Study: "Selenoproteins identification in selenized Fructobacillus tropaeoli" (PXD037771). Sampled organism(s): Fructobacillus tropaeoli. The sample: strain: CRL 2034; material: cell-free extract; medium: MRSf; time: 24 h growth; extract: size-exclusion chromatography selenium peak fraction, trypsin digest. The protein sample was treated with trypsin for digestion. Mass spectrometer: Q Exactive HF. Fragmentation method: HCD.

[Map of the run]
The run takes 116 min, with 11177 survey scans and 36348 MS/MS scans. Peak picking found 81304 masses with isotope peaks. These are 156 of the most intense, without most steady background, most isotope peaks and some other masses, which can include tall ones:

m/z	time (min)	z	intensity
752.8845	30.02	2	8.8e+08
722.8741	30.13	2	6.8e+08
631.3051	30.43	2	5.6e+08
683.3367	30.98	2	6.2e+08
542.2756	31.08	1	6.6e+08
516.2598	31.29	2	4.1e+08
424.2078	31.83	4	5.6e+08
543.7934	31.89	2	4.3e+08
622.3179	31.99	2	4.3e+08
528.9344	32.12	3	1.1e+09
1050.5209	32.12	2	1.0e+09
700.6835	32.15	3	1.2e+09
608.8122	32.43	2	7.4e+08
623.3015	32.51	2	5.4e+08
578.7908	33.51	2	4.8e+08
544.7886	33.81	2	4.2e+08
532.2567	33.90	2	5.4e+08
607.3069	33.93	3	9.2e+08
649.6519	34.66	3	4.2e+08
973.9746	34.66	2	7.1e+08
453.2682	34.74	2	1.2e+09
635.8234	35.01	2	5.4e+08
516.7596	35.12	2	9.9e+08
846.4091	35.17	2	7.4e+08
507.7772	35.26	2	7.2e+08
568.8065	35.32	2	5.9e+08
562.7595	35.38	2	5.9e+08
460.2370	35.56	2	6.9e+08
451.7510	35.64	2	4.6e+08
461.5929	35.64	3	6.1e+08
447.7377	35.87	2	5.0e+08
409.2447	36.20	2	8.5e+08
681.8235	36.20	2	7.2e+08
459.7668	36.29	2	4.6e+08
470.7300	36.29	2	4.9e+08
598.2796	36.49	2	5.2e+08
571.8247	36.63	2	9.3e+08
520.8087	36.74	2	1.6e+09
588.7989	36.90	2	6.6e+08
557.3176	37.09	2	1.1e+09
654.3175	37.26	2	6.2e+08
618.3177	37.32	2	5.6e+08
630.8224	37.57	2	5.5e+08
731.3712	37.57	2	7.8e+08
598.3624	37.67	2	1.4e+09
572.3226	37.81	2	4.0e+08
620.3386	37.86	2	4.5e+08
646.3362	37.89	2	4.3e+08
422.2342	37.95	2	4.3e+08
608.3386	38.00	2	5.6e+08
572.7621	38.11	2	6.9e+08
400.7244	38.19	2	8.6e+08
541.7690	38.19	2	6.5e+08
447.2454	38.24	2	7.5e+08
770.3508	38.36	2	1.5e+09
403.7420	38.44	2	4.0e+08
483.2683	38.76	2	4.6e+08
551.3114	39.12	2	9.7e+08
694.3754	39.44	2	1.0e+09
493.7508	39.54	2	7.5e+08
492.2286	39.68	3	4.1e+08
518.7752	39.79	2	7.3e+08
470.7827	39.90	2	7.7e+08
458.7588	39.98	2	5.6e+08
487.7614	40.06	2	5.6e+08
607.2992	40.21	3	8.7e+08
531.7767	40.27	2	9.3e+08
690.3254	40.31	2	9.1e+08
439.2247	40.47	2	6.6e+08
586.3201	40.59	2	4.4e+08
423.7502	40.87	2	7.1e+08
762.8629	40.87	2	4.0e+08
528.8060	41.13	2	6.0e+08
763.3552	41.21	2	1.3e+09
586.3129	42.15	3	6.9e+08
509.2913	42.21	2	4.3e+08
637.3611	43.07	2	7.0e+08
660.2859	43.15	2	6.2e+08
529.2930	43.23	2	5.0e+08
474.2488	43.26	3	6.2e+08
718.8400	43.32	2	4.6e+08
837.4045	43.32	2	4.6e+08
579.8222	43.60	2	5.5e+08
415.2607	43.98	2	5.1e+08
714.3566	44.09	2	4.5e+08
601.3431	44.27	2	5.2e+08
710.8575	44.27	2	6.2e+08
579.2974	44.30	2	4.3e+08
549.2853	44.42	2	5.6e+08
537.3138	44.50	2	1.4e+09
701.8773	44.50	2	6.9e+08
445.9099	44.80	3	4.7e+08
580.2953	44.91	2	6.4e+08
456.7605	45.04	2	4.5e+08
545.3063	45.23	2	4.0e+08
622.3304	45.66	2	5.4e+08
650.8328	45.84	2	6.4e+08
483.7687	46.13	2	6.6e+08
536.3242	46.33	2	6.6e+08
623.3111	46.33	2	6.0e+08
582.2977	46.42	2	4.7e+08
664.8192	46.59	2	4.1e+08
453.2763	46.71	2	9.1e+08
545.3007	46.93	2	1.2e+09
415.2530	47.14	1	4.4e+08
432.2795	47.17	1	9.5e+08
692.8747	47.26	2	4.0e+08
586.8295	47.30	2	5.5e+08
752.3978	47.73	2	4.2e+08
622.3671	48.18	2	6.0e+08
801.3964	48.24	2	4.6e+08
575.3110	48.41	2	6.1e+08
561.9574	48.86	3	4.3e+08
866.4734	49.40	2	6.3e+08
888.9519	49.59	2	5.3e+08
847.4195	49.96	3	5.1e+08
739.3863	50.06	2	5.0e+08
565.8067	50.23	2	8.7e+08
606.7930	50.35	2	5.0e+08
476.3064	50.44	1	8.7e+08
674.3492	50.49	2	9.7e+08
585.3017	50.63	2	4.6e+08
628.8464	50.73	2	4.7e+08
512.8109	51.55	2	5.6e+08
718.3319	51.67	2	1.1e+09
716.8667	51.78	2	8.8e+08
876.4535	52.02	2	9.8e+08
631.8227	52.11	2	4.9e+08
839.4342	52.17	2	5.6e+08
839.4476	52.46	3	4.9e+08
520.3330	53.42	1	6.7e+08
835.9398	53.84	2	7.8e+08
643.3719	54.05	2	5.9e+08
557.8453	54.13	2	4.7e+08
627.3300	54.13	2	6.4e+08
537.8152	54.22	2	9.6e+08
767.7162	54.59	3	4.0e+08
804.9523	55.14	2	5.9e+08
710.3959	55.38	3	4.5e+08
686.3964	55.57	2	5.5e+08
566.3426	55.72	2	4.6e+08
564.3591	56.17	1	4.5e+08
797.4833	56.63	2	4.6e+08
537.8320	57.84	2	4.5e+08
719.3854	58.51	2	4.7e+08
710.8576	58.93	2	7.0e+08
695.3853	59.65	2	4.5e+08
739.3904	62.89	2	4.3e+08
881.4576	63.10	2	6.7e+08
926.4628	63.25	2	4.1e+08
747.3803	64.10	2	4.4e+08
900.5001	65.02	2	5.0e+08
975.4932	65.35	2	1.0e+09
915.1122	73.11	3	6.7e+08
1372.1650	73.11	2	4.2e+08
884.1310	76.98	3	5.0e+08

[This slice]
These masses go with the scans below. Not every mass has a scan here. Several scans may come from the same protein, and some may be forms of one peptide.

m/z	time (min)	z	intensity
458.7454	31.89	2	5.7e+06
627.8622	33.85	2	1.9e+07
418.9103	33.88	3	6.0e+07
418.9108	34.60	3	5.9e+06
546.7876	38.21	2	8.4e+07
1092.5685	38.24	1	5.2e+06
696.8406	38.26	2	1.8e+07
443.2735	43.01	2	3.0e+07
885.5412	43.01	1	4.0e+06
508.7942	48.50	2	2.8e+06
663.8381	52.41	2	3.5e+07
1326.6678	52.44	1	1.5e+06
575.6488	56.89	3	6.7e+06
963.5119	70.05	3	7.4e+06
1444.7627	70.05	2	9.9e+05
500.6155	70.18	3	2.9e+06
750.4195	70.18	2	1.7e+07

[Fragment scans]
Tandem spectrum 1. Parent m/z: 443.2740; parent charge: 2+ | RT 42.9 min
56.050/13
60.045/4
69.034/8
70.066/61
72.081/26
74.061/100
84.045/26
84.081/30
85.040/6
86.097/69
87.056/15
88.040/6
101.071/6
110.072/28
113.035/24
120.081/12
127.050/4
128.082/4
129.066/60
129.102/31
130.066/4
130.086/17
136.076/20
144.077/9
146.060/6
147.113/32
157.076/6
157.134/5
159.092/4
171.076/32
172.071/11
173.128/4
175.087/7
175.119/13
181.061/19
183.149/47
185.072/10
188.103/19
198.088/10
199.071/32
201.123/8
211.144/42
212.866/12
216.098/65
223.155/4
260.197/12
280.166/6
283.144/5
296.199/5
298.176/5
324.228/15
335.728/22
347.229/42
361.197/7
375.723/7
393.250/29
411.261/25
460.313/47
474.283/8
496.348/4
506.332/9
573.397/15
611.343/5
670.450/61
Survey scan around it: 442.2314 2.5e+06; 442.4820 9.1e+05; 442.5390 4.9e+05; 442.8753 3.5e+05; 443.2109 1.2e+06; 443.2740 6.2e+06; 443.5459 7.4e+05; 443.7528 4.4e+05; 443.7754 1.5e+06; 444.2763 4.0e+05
Peak annotations: y1 +K (147.113), y2 +L (260.197), y3 +S (347.229), y4 +I (460.313), y5 +I (573.397), y6 +P (670.450), y6²⁺ (335.728), b2 +TN (216.098), y1-H2O (129.102), y1-NH3 (130.086), b2-H2O (198.088), b2-NH3 (199.071), a1 (74.061), a2 (188.103), internal IS-CO (173.128), internal PI-CO (183.149), internal IS (201.123), internal PI (211.144), internal PII (324.228), internal PIIS (411.261), immonium S (60.045), immonium P (70.066), immonium K-NH3 (84.081), immonium L/I (86.097), immonium N (87.056)
Top hit: TNPIISLK
ID confidence: high

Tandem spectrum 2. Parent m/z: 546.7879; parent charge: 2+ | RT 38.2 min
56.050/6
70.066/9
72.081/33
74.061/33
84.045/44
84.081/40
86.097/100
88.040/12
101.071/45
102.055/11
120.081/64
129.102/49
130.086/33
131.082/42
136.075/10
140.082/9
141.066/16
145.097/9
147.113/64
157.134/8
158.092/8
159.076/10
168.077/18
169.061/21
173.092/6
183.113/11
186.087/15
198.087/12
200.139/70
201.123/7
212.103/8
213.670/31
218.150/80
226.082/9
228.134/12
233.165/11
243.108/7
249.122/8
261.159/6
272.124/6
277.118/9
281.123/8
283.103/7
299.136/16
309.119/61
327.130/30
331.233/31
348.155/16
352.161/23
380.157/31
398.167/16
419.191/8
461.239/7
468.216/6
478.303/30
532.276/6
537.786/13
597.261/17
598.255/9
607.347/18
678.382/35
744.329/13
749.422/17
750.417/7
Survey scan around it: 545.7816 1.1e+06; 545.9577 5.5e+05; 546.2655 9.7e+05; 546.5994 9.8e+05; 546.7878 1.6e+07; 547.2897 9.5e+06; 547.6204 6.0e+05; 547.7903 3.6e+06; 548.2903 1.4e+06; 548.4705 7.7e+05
Peak annotations: y1 +K (147.113), y6 (750.417), b2 +NI (228.134), y1-H2O (129.102), y1-NH3 (130.086), a2 (200.139), precursor-H2O²⁺ (537.786), immonium V (72.081), immonium T (74.061), immonium Q-NH3 (84.045), immonium K-NH3 (84.081), immonium L/I (86.097), immonium D (88.040), immonium Q (101.071), immonium F (120.081)
Top hit: NIDVTFQQK
ID confidence: fairly high

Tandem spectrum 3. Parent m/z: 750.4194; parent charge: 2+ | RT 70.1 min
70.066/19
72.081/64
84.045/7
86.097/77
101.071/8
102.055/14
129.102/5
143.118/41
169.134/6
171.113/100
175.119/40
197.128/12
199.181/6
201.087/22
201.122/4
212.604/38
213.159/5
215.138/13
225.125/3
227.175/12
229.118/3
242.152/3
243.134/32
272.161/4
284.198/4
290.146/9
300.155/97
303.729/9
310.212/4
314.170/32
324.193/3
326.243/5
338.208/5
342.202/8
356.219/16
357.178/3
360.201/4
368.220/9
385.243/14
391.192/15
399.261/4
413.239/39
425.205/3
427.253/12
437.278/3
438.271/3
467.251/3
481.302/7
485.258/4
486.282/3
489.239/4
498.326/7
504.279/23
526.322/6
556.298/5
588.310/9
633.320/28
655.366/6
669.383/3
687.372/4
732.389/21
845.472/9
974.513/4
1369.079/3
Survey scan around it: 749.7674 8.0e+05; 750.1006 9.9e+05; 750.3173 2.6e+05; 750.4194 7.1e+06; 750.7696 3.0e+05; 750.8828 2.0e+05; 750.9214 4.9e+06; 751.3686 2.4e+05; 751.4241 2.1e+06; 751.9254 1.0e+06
Peak annotations: y1 +R (175.119), y2 +D (290.146), y3 +T (391.192), y4 +L (504.279), y5 +E (633.320), y6 +V (732.389), y7 +L (845.472), y8 +E (974.513), b2 +VA (171.113), b3 +E (300.155), b4 +L (413.239), b5 +L (526.322), b6 +E (655.366), a2 (143.118), a3 (272.161), a4 (385.243), a5 (498.326), internal LT-H2O (197.128), internal LL-CO (199.181), internal AE (201.087), internal VE-CO (201.122), internal LV (213.159), internal LT (215.138), internal EL-H2O (225.125), internal LL (227.175), internal VE (229.118), internal EL (243.134), internal AEL (314.170), internal ELV-H2O (324.193), internal ELL-H2O (338.208), internal ELV (342.202), internal ELL (356.219), internal AELL (427.253), internal ELLE (485.258), immonium V (72.081), immonium E-H2O (84.045), immonium L/I (86.097), immonium E (102.055)
Top hit: VAELLELVELTDR
ID confidence: high

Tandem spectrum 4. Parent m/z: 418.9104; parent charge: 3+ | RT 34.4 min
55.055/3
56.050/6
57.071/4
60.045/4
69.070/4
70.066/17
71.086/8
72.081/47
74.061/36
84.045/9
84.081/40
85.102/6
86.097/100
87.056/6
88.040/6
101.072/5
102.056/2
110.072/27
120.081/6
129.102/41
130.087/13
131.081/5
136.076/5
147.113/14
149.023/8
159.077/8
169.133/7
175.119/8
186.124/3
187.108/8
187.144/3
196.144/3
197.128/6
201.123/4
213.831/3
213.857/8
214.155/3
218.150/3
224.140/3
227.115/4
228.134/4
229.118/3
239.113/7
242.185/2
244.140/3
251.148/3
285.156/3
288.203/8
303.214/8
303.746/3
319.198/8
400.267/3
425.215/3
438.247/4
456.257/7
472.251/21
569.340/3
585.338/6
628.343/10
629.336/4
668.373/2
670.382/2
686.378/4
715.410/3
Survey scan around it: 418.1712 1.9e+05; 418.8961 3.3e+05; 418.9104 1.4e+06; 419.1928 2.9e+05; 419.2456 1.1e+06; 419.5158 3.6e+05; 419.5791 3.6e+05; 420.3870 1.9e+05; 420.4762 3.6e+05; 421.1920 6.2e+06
Peak annotations: y1 +K (147.113), y1²⁺ (74.061), y2 +A (218.150), y3 +T (319.198), y4 +H (456.257), y5 +L (569.340), y6 +T (670.382), b2 +SR (244.140), b4 +ID (472.251), b5 +L (585.338), b6 +T (686.378), y1-H2O (129.102), y1-NH3 (130.087), y2-NH3 (201.123), y4-H2O (438.247), b2-NH3 (227.115), b6-H2O (668.373), a1 (60.045), internal ID (229.118), internal HT (239.113), internal LH (251.148), immonium K-NH3 (84.081), immonium L/I (86.097), immonium D (88.040), immonium H (110.072)
Top hit: SRIDLTLHTAK
ID confidence: fairly high

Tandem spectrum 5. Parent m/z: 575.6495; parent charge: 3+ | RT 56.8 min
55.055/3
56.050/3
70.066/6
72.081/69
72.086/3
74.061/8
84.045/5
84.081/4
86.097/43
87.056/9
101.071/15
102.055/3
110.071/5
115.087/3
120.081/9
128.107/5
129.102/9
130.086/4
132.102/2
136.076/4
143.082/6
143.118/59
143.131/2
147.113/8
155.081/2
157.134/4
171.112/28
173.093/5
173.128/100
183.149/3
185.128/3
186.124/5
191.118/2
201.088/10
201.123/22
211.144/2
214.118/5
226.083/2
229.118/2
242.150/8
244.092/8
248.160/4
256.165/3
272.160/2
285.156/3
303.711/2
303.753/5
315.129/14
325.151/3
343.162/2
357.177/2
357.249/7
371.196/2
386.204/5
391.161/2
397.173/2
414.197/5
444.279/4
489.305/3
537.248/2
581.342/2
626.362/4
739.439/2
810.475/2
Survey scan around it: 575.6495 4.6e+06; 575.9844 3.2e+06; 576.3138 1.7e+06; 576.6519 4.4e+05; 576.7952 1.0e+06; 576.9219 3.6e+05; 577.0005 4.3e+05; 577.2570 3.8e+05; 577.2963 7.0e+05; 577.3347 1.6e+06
Peak annotations: y1 +K (147.113), y1²⁺ (74.061), y3 +PL (357.249), y4 +S (444.279), y5 +H (581.342), b2 +TV (201.123), b3 +A (272.160), y1-H2O (129.102), y1-NH3 (130.086), a2 (173.128), internal VA-CO (143.118), internal AL-CO (157.134), internal VA (171.112), internal AE-CO (173.093), internal PL-CO (183.149), internal AL (185.128), internal NV-CO (186.124), internal AE (201.088), internal PL (211.144), internal NV (214.118), internal EN-H2O (226.083), internal LQ (242.150), internal EN (244.092), internal NVA (285.156), internal AEN (315.129), internal ENV-H2O (325.151), internal ENV (343.162), internal VAEN (414.197), immonium P (70.066), immonium V (72.081), immonium E-H2O (84.045), immonium K-NH3 (84.081), immonium L/I (86.097), immonium N (87.056), immonium Q (101.071), immonium E (102.055), immonium H (110.071), immonium F (120.081)
Top hit: TVAENVAFALQHSPLK
ID confidence: fairly high

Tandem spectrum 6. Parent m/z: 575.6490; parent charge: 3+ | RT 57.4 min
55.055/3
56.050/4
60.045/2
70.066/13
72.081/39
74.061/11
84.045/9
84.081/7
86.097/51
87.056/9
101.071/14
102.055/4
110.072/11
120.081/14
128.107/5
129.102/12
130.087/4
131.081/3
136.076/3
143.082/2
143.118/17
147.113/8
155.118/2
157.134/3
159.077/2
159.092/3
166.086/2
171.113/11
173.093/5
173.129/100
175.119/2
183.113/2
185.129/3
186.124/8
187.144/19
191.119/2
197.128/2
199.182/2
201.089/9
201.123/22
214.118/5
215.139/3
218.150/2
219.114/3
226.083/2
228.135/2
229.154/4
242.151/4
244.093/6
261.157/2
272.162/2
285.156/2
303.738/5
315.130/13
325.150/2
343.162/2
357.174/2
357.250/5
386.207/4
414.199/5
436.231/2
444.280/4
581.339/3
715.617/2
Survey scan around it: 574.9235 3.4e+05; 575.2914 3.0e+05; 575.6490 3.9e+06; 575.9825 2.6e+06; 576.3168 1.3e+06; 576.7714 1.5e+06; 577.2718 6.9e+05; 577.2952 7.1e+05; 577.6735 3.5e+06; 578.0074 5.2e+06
The same precursor as scan 5. The peaks in common include that scan's b2, b3, y1, y1²⁺, y3, y4 and y5.
Peak annotations: y1 +K (147.113), y1²⁺ (74.061), y3 +PL (357.250), y4 +S (444.280), y5 +H (581.339), b2 +TV (201.123), b3 +A (272.162), y1-H2O (129.102), y1-NH3 (130.087), b2-H2O (183.113), a2 (173.129), internal VA-CO (143.118), internal AL-CO (157.134), internal VA (171.113), internal AE-CO (173.093), internal AL (185.129), internal NV-CO (186.124), internal AF-CO (191.119), internal AE (201.089), internal NV (214.118), internal AF (219.114), internal EN-H2O (226.083), internal LQ (242.151), internal EN (244.093), internal NVA (285.156), internal AEN (315.130), internal ENV-H2O (325.150), internal ENV (343.162), internal VAEN (414.199), immonium S (60.045), immonium P (70.066), immonium V (72.081), immonium E-H2O (84.045), immonium K-NH3 (84.081), immonium L/I (86.097), immonium N (87.056), immonium Q (101.071), immonium E (102.055), immonium H (110.072), immonium F (120.081)
Top hit: TVAENVAFALQHSPLK
ID confidence: fairly high

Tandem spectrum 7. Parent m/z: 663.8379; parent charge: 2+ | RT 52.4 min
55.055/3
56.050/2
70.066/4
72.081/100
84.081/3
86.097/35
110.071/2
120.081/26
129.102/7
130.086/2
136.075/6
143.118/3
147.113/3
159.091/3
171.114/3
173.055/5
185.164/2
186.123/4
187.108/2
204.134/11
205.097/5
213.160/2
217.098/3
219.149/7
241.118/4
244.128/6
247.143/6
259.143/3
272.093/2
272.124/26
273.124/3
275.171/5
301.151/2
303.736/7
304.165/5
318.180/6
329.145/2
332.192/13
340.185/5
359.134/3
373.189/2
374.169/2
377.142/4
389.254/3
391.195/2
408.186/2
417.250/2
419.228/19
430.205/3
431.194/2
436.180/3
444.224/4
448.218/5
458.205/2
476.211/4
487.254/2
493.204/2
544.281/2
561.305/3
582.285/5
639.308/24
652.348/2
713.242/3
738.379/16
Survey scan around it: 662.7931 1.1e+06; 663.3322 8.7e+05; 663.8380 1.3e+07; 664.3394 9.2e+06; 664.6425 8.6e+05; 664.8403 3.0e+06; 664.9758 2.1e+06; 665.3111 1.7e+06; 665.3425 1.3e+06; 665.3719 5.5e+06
Peak annotations: y1 +K (147.113), y2 +G (204.134), y3 +A (275.171), y4 +G (332.192), y5 +S (419.228), y6 +Y (582.285), y7 +G (639.308), y8 +V (738.379), b2 +GD (173.055), b3 +V (272.124), b5 +FG (476.211), y1-H2O (129.102), y1-NH3 (130.086), y2-H2O (186.123), y2-NH3 (187.108), b5-H2O (458.205), a3 (244.128), a5 (448.218), internal GI-CO (143.118), internal GI (171.114), internal IV-CO (185.164), internal FG (205.097), internal IV (213.160), internal VF-CO (219.149), internal VF (247.143), internal VFG (304.165), internal FGI (318.180), internal VFGI (417.250), immonium V (72.081), immonium K-NH3 (84.081), immonium L/I (86.097), immonium F (120.081), immonium Y (136.075)
Top hit: GDVFGIVGYSGAGK
ID confidence: high

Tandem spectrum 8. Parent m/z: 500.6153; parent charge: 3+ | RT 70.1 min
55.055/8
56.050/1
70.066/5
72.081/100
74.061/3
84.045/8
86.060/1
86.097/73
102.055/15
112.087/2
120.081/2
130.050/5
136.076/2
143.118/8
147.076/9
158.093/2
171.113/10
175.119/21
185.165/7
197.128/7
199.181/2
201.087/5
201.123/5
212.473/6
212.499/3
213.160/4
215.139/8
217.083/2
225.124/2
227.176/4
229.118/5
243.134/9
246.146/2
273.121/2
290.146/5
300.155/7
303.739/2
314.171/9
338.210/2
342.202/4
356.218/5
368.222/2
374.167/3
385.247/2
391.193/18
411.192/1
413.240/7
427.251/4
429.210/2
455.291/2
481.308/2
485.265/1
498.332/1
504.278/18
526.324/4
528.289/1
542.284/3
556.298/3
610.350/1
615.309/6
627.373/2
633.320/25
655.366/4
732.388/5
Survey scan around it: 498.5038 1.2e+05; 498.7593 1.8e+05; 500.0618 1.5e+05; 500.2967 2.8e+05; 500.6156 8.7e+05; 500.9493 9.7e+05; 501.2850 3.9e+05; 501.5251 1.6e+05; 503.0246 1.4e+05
Same neutral mass as scan 3, in a different charge state and at about the same time. Recurring here: scan 3's b5, b6, y1, y2, y3, y4, y5 and y6.
Peak annotations: y1 +R (175.119), y2 +D (290.146), y3 +T (391.193), y4 +L (504.278), y5 +E (633.320), y6 +V (732.388), b2 +VA (171.113), b3 +E (300.155), b4 +L (413.240), b5 +L (526.324), b6 +E (655.366), y1-NH3 (158.093), y2-NH3 (273.121), y3-NH3 (374.167), y5-H2O (615.309), a2 (143.118), a4 (385.247), a5 (498.332), a6 (627.373), internal LV-CO (185.165), internal LT-H2O (197.128), internal LL-CO (199.181), internal AE (201.087), internal VE-CO (201.123), internal LV (213.160), internal LT (215.139), internal TD (217.083), internal EL-H2O (225.124), internal LL (227.176), internal VE (229.118), internal EL (243.134), internal AEL (314.171), internal ELL-H2O (338.210), internal ELV (342.202), internal ELL (356.218), immonium V (72.081), immonium T (74.061), immonium E-H2O (84.045), immonium L/I (86.097), immonium E (102.055), immonium R-NH3 (112.087)
Top hit: VAELLELVELTDR
ID confidence: high

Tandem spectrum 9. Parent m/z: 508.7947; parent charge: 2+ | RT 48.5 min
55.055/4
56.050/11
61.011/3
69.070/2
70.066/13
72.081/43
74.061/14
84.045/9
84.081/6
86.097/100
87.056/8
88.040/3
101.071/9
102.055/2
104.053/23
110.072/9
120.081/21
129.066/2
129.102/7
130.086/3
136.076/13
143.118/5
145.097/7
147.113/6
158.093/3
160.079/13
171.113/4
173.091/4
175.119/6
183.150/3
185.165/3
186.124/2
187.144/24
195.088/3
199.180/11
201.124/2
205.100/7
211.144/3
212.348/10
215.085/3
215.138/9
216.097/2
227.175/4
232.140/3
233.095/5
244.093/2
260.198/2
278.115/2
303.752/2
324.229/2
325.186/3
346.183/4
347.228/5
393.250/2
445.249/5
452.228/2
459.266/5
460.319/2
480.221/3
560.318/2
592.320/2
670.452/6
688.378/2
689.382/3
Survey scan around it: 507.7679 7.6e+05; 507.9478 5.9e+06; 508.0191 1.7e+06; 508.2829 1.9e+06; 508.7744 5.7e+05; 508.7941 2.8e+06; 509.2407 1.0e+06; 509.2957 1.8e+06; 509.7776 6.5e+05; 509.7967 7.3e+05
Compared with scan 1, this peptide measures about 131.04 Da heavier. Shared peaks include scan 1's y1, y2, y3, y4 and y6.
Peak annotations: y1 +K (147.113), y2 +L (260.198), y3 +S (347.228), y4 +I (460.319), y6 +PI (670.452), b2 +MT (233.095), y1-H2O (129.102), y1-NH3 (130.086), b2-H2O (215.085), a2 (205.100), internal PII (324.229), internal NPI (325.186), immonium P (70.066), immonium T (74.061), immonium K-NH3 (84.081), immonium L/I (86.097), immonium N (87.056), immonium M (104.053)
Top hit: MTNPIISLK
ID confidence: high

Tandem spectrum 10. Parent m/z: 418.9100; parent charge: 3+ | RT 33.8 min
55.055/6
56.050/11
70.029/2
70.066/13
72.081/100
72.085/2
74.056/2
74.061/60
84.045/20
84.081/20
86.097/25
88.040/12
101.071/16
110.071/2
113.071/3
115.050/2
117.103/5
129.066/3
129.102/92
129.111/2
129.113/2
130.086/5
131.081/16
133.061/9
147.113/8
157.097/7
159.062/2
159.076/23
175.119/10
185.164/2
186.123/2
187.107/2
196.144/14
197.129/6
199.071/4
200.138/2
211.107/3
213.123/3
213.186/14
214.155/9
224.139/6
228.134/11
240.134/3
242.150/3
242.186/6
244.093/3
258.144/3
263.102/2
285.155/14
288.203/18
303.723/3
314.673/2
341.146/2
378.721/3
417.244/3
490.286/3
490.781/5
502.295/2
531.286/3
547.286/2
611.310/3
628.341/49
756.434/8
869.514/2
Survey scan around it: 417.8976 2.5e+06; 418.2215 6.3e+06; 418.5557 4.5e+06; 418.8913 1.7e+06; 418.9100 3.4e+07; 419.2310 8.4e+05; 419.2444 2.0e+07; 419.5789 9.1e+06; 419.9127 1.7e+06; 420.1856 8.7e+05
Peak annotations: y1 +R (175.119), y2 +L (288.203), y3 +E (417.244), y4 +N (531.286), y5 +P (628.341), y5²⁺ (314.673), y6 +K (756.434), y6²⁺ (378.721), y7 +I (869.514), b2 +TG (159.076), b3 +V (258.144), y5-NH3 (611.310), y8-H2O²⁺ (490.286), y8-NH3²⁺ (490.781), b3-H2O (240.134), a1 (74.061), a2 (131.081), internal GV-CO (129.102), internal GV (157.097), internal VQ-CO (200.138), internal QI-CO (214.155), internal VQ (228.134), internal QI (242.150), internal IK (242.186), internal NE (244.093), internal GVQ (285.155), internal PNE (341.146), immonium P (70.066), immonium V (72.081), immonium E-H2O (84.045), immonium K-NH3 (84.081), immonium L/I (86.097), immonium Q (101.071), immonium R (129.113)
Top hit: TGVQIKPNELR
ID confidence: high

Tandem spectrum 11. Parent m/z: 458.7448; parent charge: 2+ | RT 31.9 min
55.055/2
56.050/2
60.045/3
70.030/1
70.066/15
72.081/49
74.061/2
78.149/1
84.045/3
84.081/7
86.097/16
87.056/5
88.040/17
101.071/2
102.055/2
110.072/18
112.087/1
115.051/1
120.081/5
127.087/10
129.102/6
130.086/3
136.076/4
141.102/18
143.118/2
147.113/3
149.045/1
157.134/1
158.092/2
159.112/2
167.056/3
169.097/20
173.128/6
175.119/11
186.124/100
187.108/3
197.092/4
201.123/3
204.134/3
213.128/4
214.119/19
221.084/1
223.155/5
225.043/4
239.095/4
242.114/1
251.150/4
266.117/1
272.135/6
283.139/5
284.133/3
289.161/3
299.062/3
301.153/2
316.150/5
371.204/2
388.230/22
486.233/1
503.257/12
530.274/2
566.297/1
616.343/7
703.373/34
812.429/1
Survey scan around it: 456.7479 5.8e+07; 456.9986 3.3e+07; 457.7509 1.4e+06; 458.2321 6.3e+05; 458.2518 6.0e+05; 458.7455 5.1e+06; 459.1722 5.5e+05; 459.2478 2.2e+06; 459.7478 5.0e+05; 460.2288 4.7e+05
Peak annotations: y1 +R (175.119), y2 +N (289.161), y3 +V (388.230), y4 +D (503.257), y5 +I (616.343), y6 +S (703.373), b2 +NV (214.119), b3 +S (301.153), y1-NH3 (158.092), y2-NH3 (272.135), y3-NH3 (371.204), y4-NH3 (486.233), b2-NH3 (197.092), b3-H2O (283.139), a1 (87.056), a2 (186.124), internal VS-CO (159.112), internal VS-H2O (169.097), internal SI-CO (173.128), internal VS (187.108), internal SI (201.123), internal SID (316.150), immonium S (60.045), immonium V (72.081), immonium L/I (86.097), immonium D (88.040), immonium R-NH3 (112.087)
Top hit: NVSIDVNR
ID confidence: high

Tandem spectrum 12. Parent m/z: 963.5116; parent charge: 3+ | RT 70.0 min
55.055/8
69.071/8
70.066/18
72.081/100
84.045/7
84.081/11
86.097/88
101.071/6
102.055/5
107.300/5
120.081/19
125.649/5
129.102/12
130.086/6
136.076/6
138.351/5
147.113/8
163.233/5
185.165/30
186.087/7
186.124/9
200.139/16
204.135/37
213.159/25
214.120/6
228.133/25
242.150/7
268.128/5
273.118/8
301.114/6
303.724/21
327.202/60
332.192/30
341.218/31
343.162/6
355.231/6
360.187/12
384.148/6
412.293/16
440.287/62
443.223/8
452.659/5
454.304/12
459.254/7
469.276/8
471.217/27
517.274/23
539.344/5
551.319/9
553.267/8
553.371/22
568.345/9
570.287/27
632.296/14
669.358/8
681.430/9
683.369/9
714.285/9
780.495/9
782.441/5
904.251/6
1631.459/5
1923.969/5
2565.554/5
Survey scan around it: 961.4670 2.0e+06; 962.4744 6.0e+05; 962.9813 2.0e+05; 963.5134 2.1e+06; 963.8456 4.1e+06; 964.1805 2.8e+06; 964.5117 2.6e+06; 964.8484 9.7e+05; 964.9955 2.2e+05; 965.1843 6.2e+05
Peak annotations: y1 +K (147.113), y2 +G (204.135), y4 +GA (332.192), y6 +GQ (517.274), y7 +D (632.296), b2 +VI (213.159), b3 +N (327.202), b4 +L (440.287), b5 +L (553.371), b6 +Q (681.430), b7 +V (780.495), y1-H2O (129.102), y1-NH3 (130.086), y2-H2O (186.124), y5-NH3 (443.223), a2 (185.165), a4 (412.293), internal GQ (186.087), internal IN-CO (200.139), internal VN (214.120), internal IN (228.133), internal LQ (242.150), internal SGQ (273.118), internal NGE (301.114), internal INL (341.218), internal PTSG (343.162), internal LLQ (355.231), internal INLL (454.304), internal NLLQ (469.276), internal PTSGQ (471.217), internal PTSGQV (570.287), immonium P (70.066), immonium V (72.081), immonium E-H2O (84.045), immonium K-NH3 (84.081), immonium L/I (86.097), immonium Q (101.071), immonium E (102.055), immonium F (120.081)
Top hit: VINLLQVPTSGQVIVNGETFFDGQGAGK
ID confidence: fairly high

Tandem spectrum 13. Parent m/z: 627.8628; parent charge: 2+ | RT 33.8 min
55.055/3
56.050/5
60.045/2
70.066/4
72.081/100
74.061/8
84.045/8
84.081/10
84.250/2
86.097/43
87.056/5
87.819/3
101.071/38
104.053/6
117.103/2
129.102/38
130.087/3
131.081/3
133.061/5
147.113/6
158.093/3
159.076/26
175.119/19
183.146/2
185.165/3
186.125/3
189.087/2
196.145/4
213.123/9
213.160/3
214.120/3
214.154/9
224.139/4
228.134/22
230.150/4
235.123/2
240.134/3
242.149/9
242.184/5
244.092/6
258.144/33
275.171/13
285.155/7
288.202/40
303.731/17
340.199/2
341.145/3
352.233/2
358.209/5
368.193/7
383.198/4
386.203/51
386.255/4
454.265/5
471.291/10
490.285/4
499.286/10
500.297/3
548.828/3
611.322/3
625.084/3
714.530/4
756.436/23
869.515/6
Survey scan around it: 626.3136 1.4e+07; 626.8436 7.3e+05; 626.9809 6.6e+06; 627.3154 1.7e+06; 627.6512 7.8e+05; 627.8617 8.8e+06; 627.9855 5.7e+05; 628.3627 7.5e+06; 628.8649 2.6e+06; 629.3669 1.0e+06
Same neutral mass as scan 10, at another charge and at about the same time. Recurring here: that scan's b2, b3, y1, y2, y6 and y7.
Peak annotations: y1 +R (175.119), y2 +L (288.202), y6 (756.436), y7 +I (869.515), y9²⁺ +VQ (548.828), b2 +TG (159.076), b3 +V (258.144), b4 +Q (386.203), b5 +I (499.286), y1-NH3 (158.093), y8-H2O²⁺ (490.285), b3-H2O (240.134), b4-H2O (368.193), a1 (74.061), a2 (131.081), a3 (230.150), a4 (358.209), a5 (471.291), internal QI-CO (214.154), internal VQ (228.134), internal QI (242.149), internal IK (242.184), internal NE (244.092), internal GVQ (285.155), internal KPN (340.199), internal PNE (341.145), immonium P (70.066), immonium V (72.081), immonium E-H2O (84.045), immonium K-NH3 (84.081), immonium L/I (86.097), immonium N (87.056), immonium Q (101.071)
Top hit: TGVQIKPNELR
ID confidence: high

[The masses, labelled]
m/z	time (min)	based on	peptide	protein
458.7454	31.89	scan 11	NVSIDVNR	Methionine import ATP-binding protein MetN (A0A3F3HBZ6)
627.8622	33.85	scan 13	TGVQIKPNELR	Methionine import ATP-binding protein MetN (A0A3F3HBZ6)
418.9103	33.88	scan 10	TGVQIKPNELR	Methionine import ATP-binding protein MetN (A0A3F3HBZ6)
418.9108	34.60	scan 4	SRIDLTLHTAK	-
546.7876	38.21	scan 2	NIDVTFQQK	Methionine import ATP-binding protein MetN (A0A3F3HBZ6)
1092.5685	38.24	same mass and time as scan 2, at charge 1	NIDVTFQQK	Methionine import ATP-binding protein MetN (A0A3F3HBZ6)
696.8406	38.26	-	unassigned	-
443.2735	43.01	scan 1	TNPIISLK	Methionine import ATP-binding protein MetN (A0A3F3HBZ6)
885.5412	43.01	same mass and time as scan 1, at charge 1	TNPIISLK	Methionine import ATP-binding protein MetN (A0A3F3HBZ6)
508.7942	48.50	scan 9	MTNPIISLK	Methionine import ATP-binding protein MetN (A0A3F3HBZ6)
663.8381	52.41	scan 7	GDVFGIVGYSGAGK	Methionine import ATP-binding protein MetN (A0A3F3HBZ6)
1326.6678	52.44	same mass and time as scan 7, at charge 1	GDVFGIVGYSGAGK	Methionine import ATP-binding protein MetN (A0A3F3HBZ6)
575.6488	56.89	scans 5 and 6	TVAENVAFALQHSPLK	Methionine import ATP-binding protein MetN (A0A3F3HBZ6)
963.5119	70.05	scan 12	VINLLQVPTSGQVIVNGETFFDGQGAGK	Methionine import ATP-binding protein MetN (A0A3F3HBZ6)
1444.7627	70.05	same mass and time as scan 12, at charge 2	VINLLQVPTSGQVIVNGETFFDGQGAGK	Methionine import ATP-binding protein MetN (A0A3F3HBZ6)
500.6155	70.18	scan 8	VAELLELVELTDR	Methionine import ATP-binding protein MetN (A0A3F3HBZ6)
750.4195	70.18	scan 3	VAELLELVELTDR	Methionine import ATP-binding protein MetN (A0A3F3HBZ6)

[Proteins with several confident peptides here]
- Scans 1, 2, 3, 5, 6, 7, 8, 9, 10, 11, 12 and 13: 9 peptides of Methionine import ATP-binding protein MetN (FTRO_0060660, A0A3F3HBZ6). These scans cover residues 9-26, 35-56, 62-100, 120-135 and 143-155 of its 368 residues.